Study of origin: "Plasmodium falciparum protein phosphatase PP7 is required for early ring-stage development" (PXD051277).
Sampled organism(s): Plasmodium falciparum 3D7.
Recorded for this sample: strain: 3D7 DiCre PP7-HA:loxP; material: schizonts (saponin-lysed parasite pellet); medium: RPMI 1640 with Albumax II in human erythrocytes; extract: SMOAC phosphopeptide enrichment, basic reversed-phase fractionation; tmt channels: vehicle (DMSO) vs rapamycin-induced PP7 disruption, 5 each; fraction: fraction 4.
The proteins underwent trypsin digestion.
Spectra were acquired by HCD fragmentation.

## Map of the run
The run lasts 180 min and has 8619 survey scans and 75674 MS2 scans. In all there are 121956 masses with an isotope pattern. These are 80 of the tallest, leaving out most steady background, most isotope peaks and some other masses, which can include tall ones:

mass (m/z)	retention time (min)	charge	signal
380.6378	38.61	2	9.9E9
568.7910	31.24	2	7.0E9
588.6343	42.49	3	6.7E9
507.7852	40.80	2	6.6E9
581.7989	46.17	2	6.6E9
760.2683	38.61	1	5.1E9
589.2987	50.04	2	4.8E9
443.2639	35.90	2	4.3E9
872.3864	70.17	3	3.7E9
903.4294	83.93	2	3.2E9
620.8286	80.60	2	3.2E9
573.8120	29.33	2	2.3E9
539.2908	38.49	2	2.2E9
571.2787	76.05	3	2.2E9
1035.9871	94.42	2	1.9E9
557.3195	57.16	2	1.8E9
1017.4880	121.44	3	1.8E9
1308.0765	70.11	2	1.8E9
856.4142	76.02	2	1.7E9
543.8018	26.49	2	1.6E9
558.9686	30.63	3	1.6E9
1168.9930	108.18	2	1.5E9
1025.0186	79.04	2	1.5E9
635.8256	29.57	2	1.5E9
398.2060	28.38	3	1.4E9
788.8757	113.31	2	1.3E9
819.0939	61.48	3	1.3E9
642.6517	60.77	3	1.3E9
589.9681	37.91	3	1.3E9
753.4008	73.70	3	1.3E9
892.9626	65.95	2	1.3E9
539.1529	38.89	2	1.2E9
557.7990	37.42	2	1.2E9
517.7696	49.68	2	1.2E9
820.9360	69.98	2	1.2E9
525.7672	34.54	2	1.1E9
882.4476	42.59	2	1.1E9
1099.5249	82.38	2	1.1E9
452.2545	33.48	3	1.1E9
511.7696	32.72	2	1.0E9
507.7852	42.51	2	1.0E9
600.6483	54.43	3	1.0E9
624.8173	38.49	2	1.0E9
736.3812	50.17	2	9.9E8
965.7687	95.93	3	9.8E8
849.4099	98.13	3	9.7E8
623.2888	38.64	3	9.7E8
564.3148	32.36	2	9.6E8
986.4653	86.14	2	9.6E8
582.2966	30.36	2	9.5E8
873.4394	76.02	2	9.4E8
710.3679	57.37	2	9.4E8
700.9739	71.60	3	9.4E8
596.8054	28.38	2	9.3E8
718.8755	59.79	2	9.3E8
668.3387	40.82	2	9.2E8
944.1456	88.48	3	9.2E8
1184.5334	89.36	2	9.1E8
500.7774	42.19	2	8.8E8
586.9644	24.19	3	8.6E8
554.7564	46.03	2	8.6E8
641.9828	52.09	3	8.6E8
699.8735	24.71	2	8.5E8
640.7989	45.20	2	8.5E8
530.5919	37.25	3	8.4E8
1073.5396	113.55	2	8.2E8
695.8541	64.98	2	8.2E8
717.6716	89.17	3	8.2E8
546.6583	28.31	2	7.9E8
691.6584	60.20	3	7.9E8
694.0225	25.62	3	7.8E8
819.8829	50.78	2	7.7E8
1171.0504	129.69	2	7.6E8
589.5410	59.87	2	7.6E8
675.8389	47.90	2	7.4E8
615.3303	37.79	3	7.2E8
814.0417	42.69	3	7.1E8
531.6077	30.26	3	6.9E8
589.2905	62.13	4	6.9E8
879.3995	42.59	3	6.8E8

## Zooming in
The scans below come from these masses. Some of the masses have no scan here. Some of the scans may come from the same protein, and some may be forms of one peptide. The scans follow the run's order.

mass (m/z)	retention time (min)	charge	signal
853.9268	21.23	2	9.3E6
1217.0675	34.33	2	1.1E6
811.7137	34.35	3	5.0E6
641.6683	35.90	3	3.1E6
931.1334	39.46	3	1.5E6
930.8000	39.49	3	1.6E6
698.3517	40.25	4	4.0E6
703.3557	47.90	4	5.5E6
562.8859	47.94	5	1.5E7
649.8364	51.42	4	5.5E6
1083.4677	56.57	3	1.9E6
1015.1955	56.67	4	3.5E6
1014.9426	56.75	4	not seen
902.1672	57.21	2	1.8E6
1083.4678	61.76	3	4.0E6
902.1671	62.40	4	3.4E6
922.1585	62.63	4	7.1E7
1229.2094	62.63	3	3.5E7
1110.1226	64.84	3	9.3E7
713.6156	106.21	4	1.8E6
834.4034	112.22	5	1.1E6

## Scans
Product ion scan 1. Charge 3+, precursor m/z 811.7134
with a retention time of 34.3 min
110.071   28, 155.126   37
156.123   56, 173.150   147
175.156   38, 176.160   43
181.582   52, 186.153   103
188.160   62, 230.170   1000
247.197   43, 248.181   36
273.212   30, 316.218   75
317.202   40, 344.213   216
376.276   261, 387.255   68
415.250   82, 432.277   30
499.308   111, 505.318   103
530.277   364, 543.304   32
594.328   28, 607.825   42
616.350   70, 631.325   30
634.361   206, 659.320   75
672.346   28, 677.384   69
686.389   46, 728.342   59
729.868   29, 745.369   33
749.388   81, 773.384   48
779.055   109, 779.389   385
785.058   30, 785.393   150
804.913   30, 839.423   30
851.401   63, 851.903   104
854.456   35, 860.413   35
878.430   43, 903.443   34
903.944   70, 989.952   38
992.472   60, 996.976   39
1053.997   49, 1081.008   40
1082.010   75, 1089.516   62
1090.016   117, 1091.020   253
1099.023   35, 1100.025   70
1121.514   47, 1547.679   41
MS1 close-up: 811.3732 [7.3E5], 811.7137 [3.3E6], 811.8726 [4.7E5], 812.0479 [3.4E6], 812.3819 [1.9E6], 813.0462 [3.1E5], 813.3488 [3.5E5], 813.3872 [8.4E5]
Interpreted peaks: 376.276 y(1), 505.318 y(2), 634.361 y(3), 749.388 y(4), 878.430 y(5), 992.472 y(6), 1121.514 y(7), 344.213 b(1), 415.250 b(2), 530.277 b(3), 659.320 b(4), 616.350 y(3)-H2O, 860.413 y(5)-H2O, 903.443 y(11)-H3PO4++, 728.342 b(5)-H3PO4, 543.304 b(6)-H3PO4++, 607.825 b(7)-H3PO4++, 672.346 b(8)-H3PO4++, 851.401 b(11)-H3PO4++, 316.218 a(1), 387.255 a(2), 631.325 a(4), 779.055 prec-H3PO4+++, 230.170 tag ion, 851.903 b(11)-H3PO4++ isotope, 903.944 y(11)-H3PO4++ isotope
Best hit: [TMT6plex]-NADES[Phospho]K[TMT6plex]EENEDEEK[TMT6plex] (0.99)
From: Heat shock protein 90 (PF3D7_0708400, Q8IC05)

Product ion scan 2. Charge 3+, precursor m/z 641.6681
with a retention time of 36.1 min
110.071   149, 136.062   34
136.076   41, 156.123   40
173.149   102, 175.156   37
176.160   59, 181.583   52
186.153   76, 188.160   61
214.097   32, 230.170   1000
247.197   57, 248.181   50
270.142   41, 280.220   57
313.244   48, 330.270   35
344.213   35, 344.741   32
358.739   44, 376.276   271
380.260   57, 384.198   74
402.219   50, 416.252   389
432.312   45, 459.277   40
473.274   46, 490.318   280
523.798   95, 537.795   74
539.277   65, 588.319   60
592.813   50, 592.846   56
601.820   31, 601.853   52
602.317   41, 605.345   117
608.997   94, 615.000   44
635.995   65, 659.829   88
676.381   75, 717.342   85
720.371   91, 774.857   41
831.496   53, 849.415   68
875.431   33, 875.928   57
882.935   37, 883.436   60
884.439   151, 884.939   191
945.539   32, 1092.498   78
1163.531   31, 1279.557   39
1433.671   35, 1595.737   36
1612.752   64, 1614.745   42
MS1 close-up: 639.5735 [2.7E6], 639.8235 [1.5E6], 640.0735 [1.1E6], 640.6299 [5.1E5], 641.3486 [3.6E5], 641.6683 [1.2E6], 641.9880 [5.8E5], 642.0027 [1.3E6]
Interpreted peaks: 376.276 y(1), 490.318 y(2), 605.345 y(3), 720.371 y(4), 849.415 y(5), 1092.498 y(7), 358.739 b(2)++, 831.496 b(3), 416.252 b(3)++, 945.539 b(4), 473.274 b(4)++, 537.795 b(5)++, 602.317 b(6)++, 659.829 b(7)++, 1433.671 b(8), 717.342 b(8)++, 588.319 y(3)-NH3, 635.995 prec-NH3+++, 230.170 tag ion
Best hit: [TMT6plex]-K[TMT6plex]EDNEEDDNK[TMT6plex] (0.99)
From: Heat shock protein 90 (PF3D7_0708400, Q8IC05)

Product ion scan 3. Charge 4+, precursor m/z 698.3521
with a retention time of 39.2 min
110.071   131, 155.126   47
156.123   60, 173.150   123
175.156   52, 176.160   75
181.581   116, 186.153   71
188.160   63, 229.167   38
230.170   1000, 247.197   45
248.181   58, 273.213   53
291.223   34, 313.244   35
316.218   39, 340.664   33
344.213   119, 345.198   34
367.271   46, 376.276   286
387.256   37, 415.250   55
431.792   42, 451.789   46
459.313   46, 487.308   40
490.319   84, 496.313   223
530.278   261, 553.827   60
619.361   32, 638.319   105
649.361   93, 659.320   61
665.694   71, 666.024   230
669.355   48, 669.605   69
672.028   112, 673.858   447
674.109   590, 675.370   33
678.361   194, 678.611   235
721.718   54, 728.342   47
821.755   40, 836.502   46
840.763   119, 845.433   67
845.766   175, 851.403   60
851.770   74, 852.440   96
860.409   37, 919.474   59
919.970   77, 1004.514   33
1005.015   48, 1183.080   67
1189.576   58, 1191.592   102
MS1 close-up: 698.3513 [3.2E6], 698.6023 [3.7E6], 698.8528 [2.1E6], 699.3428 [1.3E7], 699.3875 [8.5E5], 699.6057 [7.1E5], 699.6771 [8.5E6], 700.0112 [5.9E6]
Relative to scan 1, the neutral mass is about 357.26 Da heavier. Shared peaks include scan 1's b(1), b(2), b(3), b(4) and y(1).
Interpreted peaks: 376.276 y(1), 367.271 y(2)++, 431.792 y(3)++, 496.313 y(4)++, 553.827 y(5)++, 675.370 y(7)++, 344.213 b(1), 415.250 b(2), 530.278 b(3), 659.320 b(4), 487.308 y(4)-H2O++, 728.342 b(5)-H3PO4, 851.403 b(11)-H3PO4++, 316.218 a(1), 387.256 a(2), 673.858 prec-H3PO4++++, 230.170 tag ion, 674.109 prec-H3PO4++++ isotope
Best hit: [TMT6plex]-NADES[Phospho]K[TMT6plex]EENEDEEK[TMT6plex]K[TMT6plex] (0.99)
From: Heat shock protein 90 (PF3D7_0708400, Q8IC05)

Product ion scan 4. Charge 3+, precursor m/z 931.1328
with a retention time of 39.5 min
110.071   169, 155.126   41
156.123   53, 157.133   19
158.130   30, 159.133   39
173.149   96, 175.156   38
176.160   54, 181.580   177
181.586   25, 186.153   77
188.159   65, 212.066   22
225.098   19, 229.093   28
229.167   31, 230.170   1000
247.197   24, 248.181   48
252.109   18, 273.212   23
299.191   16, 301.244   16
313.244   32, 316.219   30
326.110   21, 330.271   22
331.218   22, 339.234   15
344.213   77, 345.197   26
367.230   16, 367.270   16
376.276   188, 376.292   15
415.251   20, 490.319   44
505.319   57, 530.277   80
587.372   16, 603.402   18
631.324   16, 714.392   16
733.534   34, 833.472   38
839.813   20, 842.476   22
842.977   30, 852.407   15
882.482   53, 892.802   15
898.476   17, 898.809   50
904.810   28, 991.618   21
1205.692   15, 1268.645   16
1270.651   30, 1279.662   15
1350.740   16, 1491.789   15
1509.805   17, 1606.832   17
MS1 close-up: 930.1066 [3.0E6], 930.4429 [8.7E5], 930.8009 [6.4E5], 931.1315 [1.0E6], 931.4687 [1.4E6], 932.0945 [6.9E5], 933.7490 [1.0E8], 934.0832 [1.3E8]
Interpreted peaks: 376.276 y(1), 733.534 y(2), 367.270 y(2)++, 991.618 y(4), 344.213 b(1), 415.251 b(2), 530.277 b(3), 316.219 a(1), 230.170 tag ion
Best hit: [TMT6plex]-NADES[Phospho]K[TMT6plex]EENEDEEK[TMT6plex]K[TMT6plex] via the M+1 peak (0.65)
From: Heat shock protein 90 (PF3D7_0708400, Q8IC05), if the peptide is right

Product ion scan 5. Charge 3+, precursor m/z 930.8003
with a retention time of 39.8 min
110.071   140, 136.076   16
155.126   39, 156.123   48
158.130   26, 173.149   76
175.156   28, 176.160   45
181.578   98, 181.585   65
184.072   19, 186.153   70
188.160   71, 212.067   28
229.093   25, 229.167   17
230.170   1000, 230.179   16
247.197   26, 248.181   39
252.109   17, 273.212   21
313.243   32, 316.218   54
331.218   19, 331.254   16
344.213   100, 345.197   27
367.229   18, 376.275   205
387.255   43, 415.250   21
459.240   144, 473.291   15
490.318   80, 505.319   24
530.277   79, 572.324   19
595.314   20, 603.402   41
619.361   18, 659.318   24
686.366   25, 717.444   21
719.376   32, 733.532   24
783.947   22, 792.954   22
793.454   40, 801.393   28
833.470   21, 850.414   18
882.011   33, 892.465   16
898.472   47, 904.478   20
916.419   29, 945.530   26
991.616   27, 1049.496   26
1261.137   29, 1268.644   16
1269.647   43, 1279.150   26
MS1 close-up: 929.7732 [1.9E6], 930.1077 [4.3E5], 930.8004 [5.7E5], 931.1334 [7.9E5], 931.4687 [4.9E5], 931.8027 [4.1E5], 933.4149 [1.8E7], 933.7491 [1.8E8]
The same neutral mass as scan 3, at another charge. Shared peaks include that scan's b(1), b(2), b(3), b(4) and y(1).
Interpreted peaks: 376.275 y(1), 733.532 y(2), 991.616 y(4), 344.213 b(1), 415.250 b(2), 530.277 b(3), 659.318 b(4), 316.218 a(1), 387.255 a(2), 230.170 tag ion
Best hit: [TMT6plex]-NADES[Phospho]K[TMT6plex]EENEDEEK[TMT6plex]K[TMT6plex] (0.99)
From: Heat shock protein 90 (PF3D7_0708400, Q8IC05)
Probably mixed in: [TMT6plex]-NDINDDNNNLNK[TMT6plex] (2+, m/z 930.98): 459.240 b(2), 490.318 y(2), 572.324 b(3), 603.402 y(3), 686.366 b(4), 717.444 y(4), 801.393 b(5), 916.419 b(6), 945.530 y(6)

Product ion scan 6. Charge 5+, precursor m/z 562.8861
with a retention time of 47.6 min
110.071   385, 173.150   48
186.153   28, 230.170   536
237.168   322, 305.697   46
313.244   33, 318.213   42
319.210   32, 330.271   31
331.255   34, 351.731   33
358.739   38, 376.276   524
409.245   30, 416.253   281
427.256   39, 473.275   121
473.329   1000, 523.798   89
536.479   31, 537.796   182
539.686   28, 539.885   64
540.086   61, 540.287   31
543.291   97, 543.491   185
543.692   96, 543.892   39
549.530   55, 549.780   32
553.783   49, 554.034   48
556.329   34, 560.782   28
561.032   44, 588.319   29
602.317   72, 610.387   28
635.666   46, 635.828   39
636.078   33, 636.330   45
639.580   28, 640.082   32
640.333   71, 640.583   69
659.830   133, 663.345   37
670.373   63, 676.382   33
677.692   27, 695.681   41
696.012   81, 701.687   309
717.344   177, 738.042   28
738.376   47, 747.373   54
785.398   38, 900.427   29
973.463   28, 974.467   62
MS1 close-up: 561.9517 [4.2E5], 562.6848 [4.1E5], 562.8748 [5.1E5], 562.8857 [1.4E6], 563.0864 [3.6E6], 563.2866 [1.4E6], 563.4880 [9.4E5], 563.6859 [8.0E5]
Compared with scan 2, the neutral mass is about 887.41 Da heavier. The peaks in common include scan 2's b(2)++, b(3)++, b(4)++, b(5)++, b(6)++, b(7)++, b(8)++ and y(1).
Interpreted peaks: 376.276 y(1), 473.329 y(2), 237.168 y(2)++, 610.387 y(3), 305.697 y(3)++, 358.739 b(2)++, 416.253 b(3)++, 473.275 b(4)++, 537.796 b(5)++, 602.317 b(6)++, 659.830 b(7)++, 717.344 b(8)++, 635.666 b(10)+++, 738.376 y(8)-NH3++, 543.291 prec-H3PO4^5, 110.071 H immonium, 230.170 tag ion, 543.491 prec-H3PO4^5 isotope, 543.692 prec-H3PO4^5 2nd isotope, 543.892 prec-H3PO4^5 3rd isotope
Best hit: [TMT6plex]-K[TMT6plex]EDNEEDDNK[TMT6plex]T[Phospho]DHPK[TMT6plex] (0.99)
From: Heat shock protein 90 (PF3D7_0708400, Q8IC05)

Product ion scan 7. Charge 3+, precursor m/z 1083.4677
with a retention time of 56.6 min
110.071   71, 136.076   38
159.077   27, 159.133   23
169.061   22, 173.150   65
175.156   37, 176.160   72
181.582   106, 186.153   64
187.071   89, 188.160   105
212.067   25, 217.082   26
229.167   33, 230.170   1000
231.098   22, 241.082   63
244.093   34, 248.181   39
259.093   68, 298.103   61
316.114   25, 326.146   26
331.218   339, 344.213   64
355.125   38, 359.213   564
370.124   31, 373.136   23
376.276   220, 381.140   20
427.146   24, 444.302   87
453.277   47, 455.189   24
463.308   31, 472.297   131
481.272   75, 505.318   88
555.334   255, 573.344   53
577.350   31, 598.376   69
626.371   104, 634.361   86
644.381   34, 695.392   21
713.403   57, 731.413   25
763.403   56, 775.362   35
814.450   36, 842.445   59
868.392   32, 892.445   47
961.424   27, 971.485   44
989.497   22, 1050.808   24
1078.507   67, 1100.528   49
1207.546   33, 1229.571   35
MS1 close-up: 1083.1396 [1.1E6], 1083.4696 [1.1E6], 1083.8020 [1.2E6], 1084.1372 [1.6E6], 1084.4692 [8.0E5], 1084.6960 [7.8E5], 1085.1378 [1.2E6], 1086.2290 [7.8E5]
Interpreted peaks: 376.276 y(1), 505.318 y(2), 634.361 y(3), 763.403 y(4), 892.445 y(5), 1078.507 y(7), 1207.546 y(8), 775.362 y(11)++, 868.392 y(13)++, 961.424 y(15)++, 359.213 b(1), 472.297 b(2), 573.344 b(3), 644.381 b(4), 555.334 b(3)-H2O, 626.371 b(4)-H2O, 713.403 b(5)-H3PO4, 842.445 b(6)-H3PO4, 971.485 b(7)-H3PO4, 1100.528 b(8)-H3PO4, 1229.571 b(9)-H3PO4, 331.218 a(1), 444.302 a(2), 1050.808 prec-H3PO4+++, 159.077 EG-CO internal, 169.061 EG-H2O internal, 187.071 EG internal, 231.098 EE-CO internal, 241.082 EE-H2O internal, 244.093 GEG internal, 259.093 EE internal, 298.103 EEG-H2O internal, 316.114 EEG internal, 373.136 EGEG internal, 230.170 tag ion
Best hit: [TMT6plex]-EITAS[Phospho]EEEEGEGEGEREGEEEEEK[TMT6plex] (0.99)
From: Heat shock protein 90 (PF3D7_0708400, Q8IC05)

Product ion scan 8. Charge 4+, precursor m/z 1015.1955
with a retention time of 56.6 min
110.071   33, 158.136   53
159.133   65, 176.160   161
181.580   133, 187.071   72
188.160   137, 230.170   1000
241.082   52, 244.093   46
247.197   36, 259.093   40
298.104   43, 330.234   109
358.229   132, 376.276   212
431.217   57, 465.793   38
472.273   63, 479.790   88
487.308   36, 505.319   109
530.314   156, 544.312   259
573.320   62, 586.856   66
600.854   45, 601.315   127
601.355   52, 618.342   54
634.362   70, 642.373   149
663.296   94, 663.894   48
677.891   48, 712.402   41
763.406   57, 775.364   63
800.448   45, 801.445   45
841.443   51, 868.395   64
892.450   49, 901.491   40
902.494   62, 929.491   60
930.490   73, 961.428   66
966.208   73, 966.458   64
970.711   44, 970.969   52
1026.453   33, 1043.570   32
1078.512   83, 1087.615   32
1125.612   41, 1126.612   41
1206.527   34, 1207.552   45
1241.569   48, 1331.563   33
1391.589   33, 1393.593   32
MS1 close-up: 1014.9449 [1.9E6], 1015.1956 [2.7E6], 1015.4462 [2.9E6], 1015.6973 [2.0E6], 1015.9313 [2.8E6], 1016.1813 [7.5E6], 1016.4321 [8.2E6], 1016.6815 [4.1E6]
Interpreted peaks: 376.276 y(1), 505.319 y(2), 634.362 y(3), 763.406 y(4), 892.450 y(5), 1078.512 y(7), 1207.552 y(8), 775.364 y(11)++, 868.395 y(13)++, 961.428 y(15)++, 358.229 b(1), 472.273 b(2), 601.315 b(3), 479.790 b(4)++, 1087.615 b(5), 544.312 b(5)++, 600.854 b(6)++, 487.308 y(2)-H2O, 642.373 b(7)-H3PO4++, 677.891 b(8)-H3PO4++, 330.234 a(1), 573.320 a(3), 244.093 GEG internal, 601.355 NEK[TMT6plex] internal, 230.170 tag ion
Best hit: [TMT6plex]-QNEK[TMT6plex]EIT[Phospho]AS[Phospho]EEEEGEGEGEREGEEEEEK[TMT6plex] via the M+1 peak (0.99)
From: Heat shock protein 90 (PF3D7_0708400, Q8IC05)

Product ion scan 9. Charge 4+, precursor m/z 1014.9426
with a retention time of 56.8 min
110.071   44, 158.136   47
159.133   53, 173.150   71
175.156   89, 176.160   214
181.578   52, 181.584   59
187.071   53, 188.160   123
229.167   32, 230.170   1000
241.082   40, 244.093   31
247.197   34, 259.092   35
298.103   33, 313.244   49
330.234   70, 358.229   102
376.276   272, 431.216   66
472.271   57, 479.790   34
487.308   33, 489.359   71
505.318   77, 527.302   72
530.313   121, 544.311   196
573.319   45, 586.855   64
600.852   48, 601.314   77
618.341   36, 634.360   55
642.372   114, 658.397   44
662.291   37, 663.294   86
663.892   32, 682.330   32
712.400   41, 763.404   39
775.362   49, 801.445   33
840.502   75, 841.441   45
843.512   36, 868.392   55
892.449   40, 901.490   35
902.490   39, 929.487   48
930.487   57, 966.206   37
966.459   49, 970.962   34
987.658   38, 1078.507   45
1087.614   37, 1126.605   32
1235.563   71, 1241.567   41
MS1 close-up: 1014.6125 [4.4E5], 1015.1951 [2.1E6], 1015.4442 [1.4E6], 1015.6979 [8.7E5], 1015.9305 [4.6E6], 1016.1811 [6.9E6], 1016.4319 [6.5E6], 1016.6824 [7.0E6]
Compared with scan 7, the neutral mass is about 808.36 Da heavier. Recurring here: scan 7's y(1), y(2), y(3), y(4), y(5), y(7), y(11)++ and y(13)++.
Interpreted peaks: 376.276 y(1), 505.318 y(2), 634.360 y(3), 763.404 y(4), 892.449 y(5), 1078.507 y(7), 682.330 y(9)++, 775.362 y(11)++, 868.392 y(13)++, 358.229 b(1), 472.271 b(2), 601.314 b(3), 479.790 b(4)++, 1087.614 b(5), 544.311 b(5)++, 600.852 b(6)++, 487.308 y(2)-H2O, 642.372 b(7)-H3PO4++, 330.234 a(1), 573.319 a(3), 244.093 GEG internal, 230.170 tag ion
Best hit: [TMT6plex]-QNEK[TMT6plex]EIT[Phospho]AS[Phospho]EEEEGEGEGEREGEEEEEK[TMT6plex] (0.99)
From: Heat shock protein 90 (PF3D7_0708400, Q8IC05)

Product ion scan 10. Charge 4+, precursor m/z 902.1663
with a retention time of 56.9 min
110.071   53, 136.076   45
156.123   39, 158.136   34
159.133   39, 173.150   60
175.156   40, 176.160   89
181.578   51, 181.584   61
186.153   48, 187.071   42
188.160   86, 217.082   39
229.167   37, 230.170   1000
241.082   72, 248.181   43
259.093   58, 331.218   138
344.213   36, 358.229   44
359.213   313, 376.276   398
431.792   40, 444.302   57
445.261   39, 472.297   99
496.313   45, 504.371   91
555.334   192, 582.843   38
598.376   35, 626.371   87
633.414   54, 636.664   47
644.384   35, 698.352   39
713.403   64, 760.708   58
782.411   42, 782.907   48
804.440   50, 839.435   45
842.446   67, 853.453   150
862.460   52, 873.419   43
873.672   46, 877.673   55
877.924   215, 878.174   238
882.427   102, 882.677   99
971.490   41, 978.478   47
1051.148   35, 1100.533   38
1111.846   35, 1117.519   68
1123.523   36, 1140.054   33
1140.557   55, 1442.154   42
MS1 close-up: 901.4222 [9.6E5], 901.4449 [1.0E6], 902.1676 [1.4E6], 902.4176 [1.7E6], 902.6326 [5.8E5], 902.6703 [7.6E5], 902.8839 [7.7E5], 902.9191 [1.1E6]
Relative to scan 7, this peptide measures about 357.25 Da heavier. Shared peaks include scan 7's b(1), b(2), b(4) and y(1). Moved by the same mass, divided by the ion's charge: that scan's y(15)++ to 1140.054 (y(16)++ here).
Interpreted peaks: 376.276 y(1), 431.792 y(3)++, 496.313 y(4)++, 782.907 y(9)++, 698.352 y(14)+++, 1140.054 y(16)++, 359.213 b(1), 472.297 b(2), 644.384 b(4), 555.334 b(3)-H2O, 626.371 b(4)-H2O, 713.403 b(5)-H3PO4, 842.446 b(6)-H3PO4, 971.490 b(7)-H3PO4, 1100.533 b(8)-H3PO4, 331.218 a(1), 444.302 a(2), 877.673 prec-H3PO4++++, 230.170 tag ion, 877.924 prec-H3PO4++++ isotope, 878.174 prec-H3PO4++++ 2nd isotope, 1140.557 y(16)++ isotope
Best hit: [TMT6plex]-EITAS[Phospho]EEEEGEGEGEREGEEEEEK[TMT6plex]K[TMT6plex] (0.80); alternatively [TMT6plex]-EIT[Phospho]ASEEEEGEGEGEREGEEEEEK[TMT6plex]K[TMT6plex] (0.15)
Localization is not certain.
From: Heat shock protein 90 (PF3D7_0708400, Q8IC05)

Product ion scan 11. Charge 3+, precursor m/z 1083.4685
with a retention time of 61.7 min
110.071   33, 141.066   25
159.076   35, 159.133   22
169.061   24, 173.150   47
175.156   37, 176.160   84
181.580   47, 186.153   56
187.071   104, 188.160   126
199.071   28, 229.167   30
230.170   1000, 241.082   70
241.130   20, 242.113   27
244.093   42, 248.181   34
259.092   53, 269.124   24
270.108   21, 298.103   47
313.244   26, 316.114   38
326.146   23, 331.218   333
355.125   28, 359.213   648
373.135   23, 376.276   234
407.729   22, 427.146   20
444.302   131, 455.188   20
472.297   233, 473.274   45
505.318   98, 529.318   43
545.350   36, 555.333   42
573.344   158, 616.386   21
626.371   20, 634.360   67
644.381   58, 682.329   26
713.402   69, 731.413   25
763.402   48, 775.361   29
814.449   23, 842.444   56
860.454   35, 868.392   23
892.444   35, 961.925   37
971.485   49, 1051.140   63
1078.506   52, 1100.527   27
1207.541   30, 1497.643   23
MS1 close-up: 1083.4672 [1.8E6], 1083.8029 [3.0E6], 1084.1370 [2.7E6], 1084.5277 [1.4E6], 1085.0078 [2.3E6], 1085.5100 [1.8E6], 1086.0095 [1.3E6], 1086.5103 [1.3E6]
Same precursor as scan 7, but 5 min later. Shared peaks include scan 7's y(2), y(3), y(4), y(5), y(7), y(8), y(11)++ and y(13)++.
Interpreted peaks: 376.276 y(1), 505.318 y(2), 634.360 y(3), 763.402 y(4), 892.444 y(5), 1078.506 y(7), 1207.541 y(8), 682.329 y(9)++, 775.361 y(11)++, 868.392 y(13)++, 359.213 b(1), 472.297 b(2), 573.344 b(3), 644.381 b(4), 555.333 b(3)-H2O, 626.371 b(4)-H2O, 713.402 b(5)-H3PO4, 842.444 b(6)-H3PO4, 971.485 b(7)-H3PO4, 1100.527 b(8)-H3PO4, 331.218 a(1), 444.302 a(2), 545.350 a(3), 616.386 a(4), 159.076 EG-CO internal, 169.061 EG-H2O internal, 187.071 EG internal, 241.082 EE-H2O internal, 244.093 GEG internal, 259.092 EE internal, 298.103 EEG-H2O internal, 316.114 EEG internal, 373.135 EGEG internal, 230.170 tag ion
Best hit: [TMT6plex]-EITAS[Phospho]EEEEGEGEGEREGEEEEEK[TMT6plex] (0.99)
From: Heat shock protein 90 (PF3D7_0708400, Q8IC05)

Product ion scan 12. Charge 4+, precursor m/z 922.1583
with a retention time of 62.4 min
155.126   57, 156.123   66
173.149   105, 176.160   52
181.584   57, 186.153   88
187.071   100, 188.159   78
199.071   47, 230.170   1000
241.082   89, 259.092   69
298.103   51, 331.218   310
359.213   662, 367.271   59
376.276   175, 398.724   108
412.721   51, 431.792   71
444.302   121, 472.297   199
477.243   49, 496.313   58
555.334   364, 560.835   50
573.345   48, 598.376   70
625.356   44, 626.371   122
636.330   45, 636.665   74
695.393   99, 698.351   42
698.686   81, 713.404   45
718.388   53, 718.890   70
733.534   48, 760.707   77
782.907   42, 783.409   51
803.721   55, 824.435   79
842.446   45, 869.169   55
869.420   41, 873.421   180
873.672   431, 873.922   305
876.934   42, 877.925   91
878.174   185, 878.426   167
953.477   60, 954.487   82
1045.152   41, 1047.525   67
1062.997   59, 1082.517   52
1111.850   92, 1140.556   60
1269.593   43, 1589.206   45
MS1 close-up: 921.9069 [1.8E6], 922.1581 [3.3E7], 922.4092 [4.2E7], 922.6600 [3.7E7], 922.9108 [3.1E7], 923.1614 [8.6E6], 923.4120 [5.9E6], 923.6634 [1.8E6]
Against scan 11, this peptide measures about 437.22 Da heavier. Recurring here: scan 11's b(1), b(2) and y(1).
Interpreted peaks: 376.276 y(1), 733.534 y(2), 367.271 y(2)++, 431.792 y(3)++, 496.313 y(4)++, 560.835 y(5)++, 625.356 y(6)++, 718.388 y(8)++, 782.907 y(9)++, 636.330 y(12)+++, 698.351 y(14)+++, 359.213 b(1), 472.297 b(2), 555.334 b(3)-H3PO4, 626.371 b(4)-H3PO4, 331.218 a(1), 444.302 a(2), 230.170 tag ion, 636.665 y(12)+++ isotope, 698.686 y(14)+++ isotope, 718.890 y(8)++ isotope, 783.409 y(9)++ isotope
Best hit: [TMT6plex]-EIT[Phospho]AS[Phospho]EEEEGEGEGEREGEEEEEK[TMT6plex]K[TMT6plex] (0.99)
From: Heat shock protein 90 (PF3D7_0708400, Q8IC05)

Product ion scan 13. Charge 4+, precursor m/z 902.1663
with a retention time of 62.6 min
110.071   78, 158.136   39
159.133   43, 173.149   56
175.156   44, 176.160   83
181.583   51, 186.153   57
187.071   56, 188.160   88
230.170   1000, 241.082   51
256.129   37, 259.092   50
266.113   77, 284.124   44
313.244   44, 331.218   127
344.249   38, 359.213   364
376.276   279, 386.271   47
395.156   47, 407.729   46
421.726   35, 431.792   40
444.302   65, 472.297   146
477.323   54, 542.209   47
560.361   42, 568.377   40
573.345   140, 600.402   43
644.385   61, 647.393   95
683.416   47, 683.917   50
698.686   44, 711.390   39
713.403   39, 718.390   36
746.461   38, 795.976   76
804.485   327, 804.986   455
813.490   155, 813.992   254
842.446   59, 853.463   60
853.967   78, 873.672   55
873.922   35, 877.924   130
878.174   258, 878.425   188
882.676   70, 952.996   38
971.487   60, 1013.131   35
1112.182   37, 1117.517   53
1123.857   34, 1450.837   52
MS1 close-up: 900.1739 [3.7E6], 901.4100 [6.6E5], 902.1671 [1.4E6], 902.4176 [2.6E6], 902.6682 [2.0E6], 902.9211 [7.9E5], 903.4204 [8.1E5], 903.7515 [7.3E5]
Relative to scan 12, the neutral mass is about 79.97 Da lighter. Shared peaks include that scan's b(1), b(2), y(1), y(3)++ and y(8)++.
Interpreted peaks: 376.276 y(1), 431.792 y(3)++, 718.390 y(8)++, 359.213 b(1), 472.297 b(2), 573.345 b(3), 644.385 b(4), 713.403 b(5)-H3PO4, 842.446 b(6)-H3PO4, 971.487 b(7)-H3PO4, 331.218 a(1), 444.302 a(2), 230.170 tag ion
Best hit: [TMT6plex]-EITAS[Phospho]EEEEGEGEGEREGEEEEEK[TMT6plex]K[TMT6plex] (0.90)
From: Heat shock protein 90 (PF3D7_0708400, Q8IC05)

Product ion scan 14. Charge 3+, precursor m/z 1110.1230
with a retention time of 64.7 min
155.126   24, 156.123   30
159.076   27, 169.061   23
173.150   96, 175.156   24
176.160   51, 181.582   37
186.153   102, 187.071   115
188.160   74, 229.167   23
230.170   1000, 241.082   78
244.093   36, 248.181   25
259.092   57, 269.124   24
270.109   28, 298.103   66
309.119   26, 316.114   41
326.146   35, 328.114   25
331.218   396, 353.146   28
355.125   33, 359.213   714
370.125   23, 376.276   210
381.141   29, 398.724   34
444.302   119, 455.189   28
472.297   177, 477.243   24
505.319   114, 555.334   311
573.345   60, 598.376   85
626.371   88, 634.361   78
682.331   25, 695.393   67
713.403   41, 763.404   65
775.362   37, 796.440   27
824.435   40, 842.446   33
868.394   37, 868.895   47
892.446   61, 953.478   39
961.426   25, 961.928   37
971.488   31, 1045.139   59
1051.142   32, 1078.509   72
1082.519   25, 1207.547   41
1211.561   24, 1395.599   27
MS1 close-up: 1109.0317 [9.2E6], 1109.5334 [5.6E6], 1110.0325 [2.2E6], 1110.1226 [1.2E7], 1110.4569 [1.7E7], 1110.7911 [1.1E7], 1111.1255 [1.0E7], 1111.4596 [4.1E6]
Against scan 11, this peptide measures about 79.96 Da heavier. Recurring here: that scan's y(3), y(4), y(5), y(7), y(8), y(9)++, y(11)++ and y(13)++.
Interpreted peaks: 376.276 y(1), 505.319 y(2), 634.361 y(3), 763.404 y(4), 892.446 y(5), 1078.509 y(7), 1207.547 y(8), 682.331 y(9)++, 775.362 y(11)++, 868.394 y(13)++, 961.426 y(15)++, 359.213 b(1), 472.297 b(2), 555.334 b(3)-H3PO4, 626.371 b(4)-H3PO4, 331.218 a(1), 444.302 a(2), 159.076 EG-CO internal, 169.061 EG-H2O internal, 187.071 EG internal, 241.082 EE-H2O internal, 244.093 GEG internal, 259.092 EE internal, 298.103 EEG-H2O internal, 316.114 EEG internal, 230.170 tag ion, 868.895 y(13)++ isotope, 961.928 y(15)++ isotope
Best hit: [TMT6plex]-EIT[Phospho]AS[Phospho]EEEEGEGEGEREGEEEEEK[TMT6plex] (0.99)
From: Heat shock protein 90 (PF3D7_0708400, Q8IC05)

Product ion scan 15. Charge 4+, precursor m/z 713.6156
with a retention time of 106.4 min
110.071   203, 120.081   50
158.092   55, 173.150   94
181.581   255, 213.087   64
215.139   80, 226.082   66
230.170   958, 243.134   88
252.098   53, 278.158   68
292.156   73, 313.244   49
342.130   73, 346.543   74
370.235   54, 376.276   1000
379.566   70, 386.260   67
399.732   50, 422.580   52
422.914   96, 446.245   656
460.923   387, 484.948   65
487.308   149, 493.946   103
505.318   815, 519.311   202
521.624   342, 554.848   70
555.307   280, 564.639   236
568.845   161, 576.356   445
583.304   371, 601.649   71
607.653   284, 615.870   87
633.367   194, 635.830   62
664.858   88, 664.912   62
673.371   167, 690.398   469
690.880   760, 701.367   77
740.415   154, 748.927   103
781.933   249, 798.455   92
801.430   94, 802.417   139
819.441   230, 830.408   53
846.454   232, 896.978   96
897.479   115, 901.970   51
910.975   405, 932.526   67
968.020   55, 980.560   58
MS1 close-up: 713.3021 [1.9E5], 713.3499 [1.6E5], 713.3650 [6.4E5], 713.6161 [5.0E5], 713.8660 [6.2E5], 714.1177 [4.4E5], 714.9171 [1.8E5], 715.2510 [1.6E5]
Interpreted peaks: 376.276 y(1), 505.318 y(2), 576.356 y(3), 690.398 y(4), 819.441 y(5), 932.526 y(6), 446.245 b(2), 583.304 b(3), 292.156 b(3)++, 519.311 b(5)++, 346.543 b(5)+++, 568.845 b(6)++, 379.566 b(6)+++, 633.367 b(7)++, 422.580 b(7)+++, 690.880 b(8)++, 460.923 b(8)+++, 740.415 b(9)++, 493.946 b(9)+++, 487.308 y(2)-H2O, 673.371 y(4)-NH3, 801.430 y(5)-H2O, 781.933 b(10)-H3PO4++, 846.454 b(11)-H3PO4++, 910.975 b(12)-H3PO4++, 555.307 a(3), 215.139 EL-CO internal, 243.134 EL internal, 798.455 PK[TMT6plex]VED internal, 110.071 H immonium, 230.170 tag ion, 422.914 b(7)+++ isotope
Best hit: [TMT6plex]-TDHPK[TMT6plex]VEDVT[Phospho]EELENAEK[TMT6plex] via the M+1 peak (0.99)
From: Heat shock protein 90 (PF3D7_0708400, Q8IC05)

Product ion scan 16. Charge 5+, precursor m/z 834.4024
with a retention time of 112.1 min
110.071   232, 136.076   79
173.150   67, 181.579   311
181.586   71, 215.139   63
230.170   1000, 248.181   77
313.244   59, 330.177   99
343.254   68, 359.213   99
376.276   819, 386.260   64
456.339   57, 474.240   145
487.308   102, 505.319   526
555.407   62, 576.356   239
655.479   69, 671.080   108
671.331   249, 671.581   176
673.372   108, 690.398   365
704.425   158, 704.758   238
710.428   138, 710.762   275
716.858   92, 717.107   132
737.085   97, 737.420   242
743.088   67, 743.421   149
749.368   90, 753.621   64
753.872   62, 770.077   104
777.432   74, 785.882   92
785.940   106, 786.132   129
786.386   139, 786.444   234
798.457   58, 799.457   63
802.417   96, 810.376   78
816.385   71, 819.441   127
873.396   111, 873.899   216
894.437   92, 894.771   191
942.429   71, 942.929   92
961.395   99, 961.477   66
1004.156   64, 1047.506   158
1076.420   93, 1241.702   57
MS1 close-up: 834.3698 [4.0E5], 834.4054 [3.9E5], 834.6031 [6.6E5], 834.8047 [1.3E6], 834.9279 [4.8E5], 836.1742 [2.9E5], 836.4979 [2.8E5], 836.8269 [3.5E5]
Interpreted peaks: 376.276 y(1), 505.319 y(2), 576.356 y(3), 690.398 y(4), 819.441 y(5), 359.213 b(1), 474.240 b(2), 961.395 b(6), 1076.420 b(7), 487.308 y(2)-H2O, 673.372 y(4)-NH3, 802.417 y(5)-NH3, 873.396 b(11)-H3PO4++, 798.457 PK[TMT6plex]VED internal, 110.071 H immonium, 230.170 tag ion, 873.899 b(11)-H3PO4++ isotope
Best hit: [TMT6plex]-EDNEEDDNK[TMT6plex]T[Phospho]DHPK[TMT6plex]VEDVTEELENAEK[TMT6plex] (0.75); alternatively [TMT6plex]-EDNEEDDNK[TMT6plex]TDHPK[TMT6plex]VEDVT[Phospho]EELENAEK[TMT6plex] (0.10)
Localization is not certain.
From: Heat shock protein 90 (PF3D7_0708400, Q8IC05)

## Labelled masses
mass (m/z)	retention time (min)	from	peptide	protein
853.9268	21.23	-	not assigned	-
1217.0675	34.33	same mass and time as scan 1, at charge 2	[TMT6plex]-NADES[Phospho]K[TMT6plex]EENEDEEK[TMT6plex]	Heat shock protein 90 (Q8IC05)
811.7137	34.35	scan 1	[TMT6plex]-NADES[Phospho]K[TMT6plex]EENEDEEK[TMT6plex]	Heat shock protein 90 (Q8IC05)
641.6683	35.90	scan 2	[TMT6plex]-K[TMT6plex]EDNEEDDNK[TMT6plex]	Heat shock protein 90 (Q8IC05)
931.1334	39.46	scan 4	[TMT6plex]-NADES[Phospho]K[TMT6plex]EENEDEEK[TMT6plex]K[TMT6plex] via the M+1 peak (uncertain)	Heat shock protein 90 (Q8IC05), if the peptide is right
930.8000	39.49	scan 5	[TMT6plex]-NADES[Phospho]K[TMT6plex]EENEDEEK[TMT6plex]K[TMT6plex]	Heat shock protein 90 (Q8IC05)
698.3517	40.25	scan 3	[TMT6plex]-NADES[Phospho]K[TMT6plex]EENEDEEK[TMT6plex]K[TMT6plex]	Heat shock protein 90 (Q8IC05)
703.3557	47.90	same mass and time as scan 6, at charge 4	[TMT6plex]-K[TMT6plex]EDNEEDDNK[TMT6plex]T[Phospho]DHPK[TMT6plex]	Heat shock protein 90 (Q8IC05)
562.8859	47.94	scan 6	[TMT6plex]-K[TMT6plex]EDNEEDDNK[TMT6plex]T[Phospho]DHPK[TMT6plex]	Heat shock protein 90 (Q8IC05)
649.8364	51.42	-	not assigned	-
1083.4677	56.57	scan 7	[TMT6plex]-EITAS[Phospho]EEEEGEGEGEREGEEEEEK[TMT6plex]	Heat shock protein 90 (Q8IC05)
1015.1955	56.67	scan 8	[TMT6plex]-QNEK[TMT6plex]EIT[Phospho]AS[Phospho]EEEEGEGEGEREGEEEEEK[TMT6plex] via the M+1 peak	Heat shock protein 90 (Q8IC05)
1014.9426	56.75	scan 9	[TMT6plex]-QNEK[TMT6plex]EIT[Phospho]AS[Phospho]EEEEGEGEGEREGEEEEEK[TMT6plex]	Heat shock protein 90 (Q8IC05)
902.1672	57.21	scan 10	[TMT6plex]-EITAS[Phospho]EEEEGEGEGEREGEEEEEK[TMT6plex]K[TMT6plex] (site uncertain)	Heat shock protein 90 (Q8IC05)
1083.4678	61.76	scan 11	[TMT6plex]-EITAS[Phospho]EEEEGEGEGEREGEEEEEK[TMT6plex]	Heat shock protein 90 (Q8IC05)
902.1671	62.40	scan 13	[TMT6plex]-EITAS[Phospho]EEEEGEGEGEREGEEEEEK[TMT6plex]K[TMT6plex]	Heat shock protein 90 (Q8IC05)
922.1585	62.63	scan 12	[TMT6plex]-EIT[Phospho]AS[Phospho]EEEEGEGEGEREGEEEEEK[TMT6plex]K[TMT6plex]	Heat shock protein 90 (Q8IC05)
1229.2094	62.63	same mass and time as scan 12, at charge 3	[TMT6plex]-EIT[Phospho]AS[Phospho]EEEEGEGEGEREGEEEEEK[TMT6plex]K[TMT6plex]	Heat shock protein 90 (Q8IC05)
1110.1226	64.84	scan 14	[TMT6plex]-EIT[Phospho]AS[Phospho]EEEEGEGEGEREGEEEEEK[TMT6plex]	Heat shock protein 90 (Q8IC05)
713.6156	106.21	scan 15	[TMT6plex]-TDHPK[TMT6plex]VEDVT[Phospho]EELENAEK[TMT6plex] via the M+1 peak	Heat shock protein 90 (Q8IC05)
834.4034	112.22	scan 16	[TMT6plex]-EDNEEDDNK[TMT6plex]T[Phospho]DHPK[TMT6plex]VEDVTEELENAEK[TMT6plex] (site uncertain)	Heat shock protein 90 (Q8IC05)

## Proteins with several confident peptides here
- Scans 1, 2, 3, 5, 6, 7, 8, 9, 10, 11, 12, 13, 14, 15 and 16: 9 peptides of Heat shock protein 90 (PF3D7_0708400, Q8IC05). These scans cover residues 212-240 and 248-289 of its 745 residues. Scan 4 may belong here too.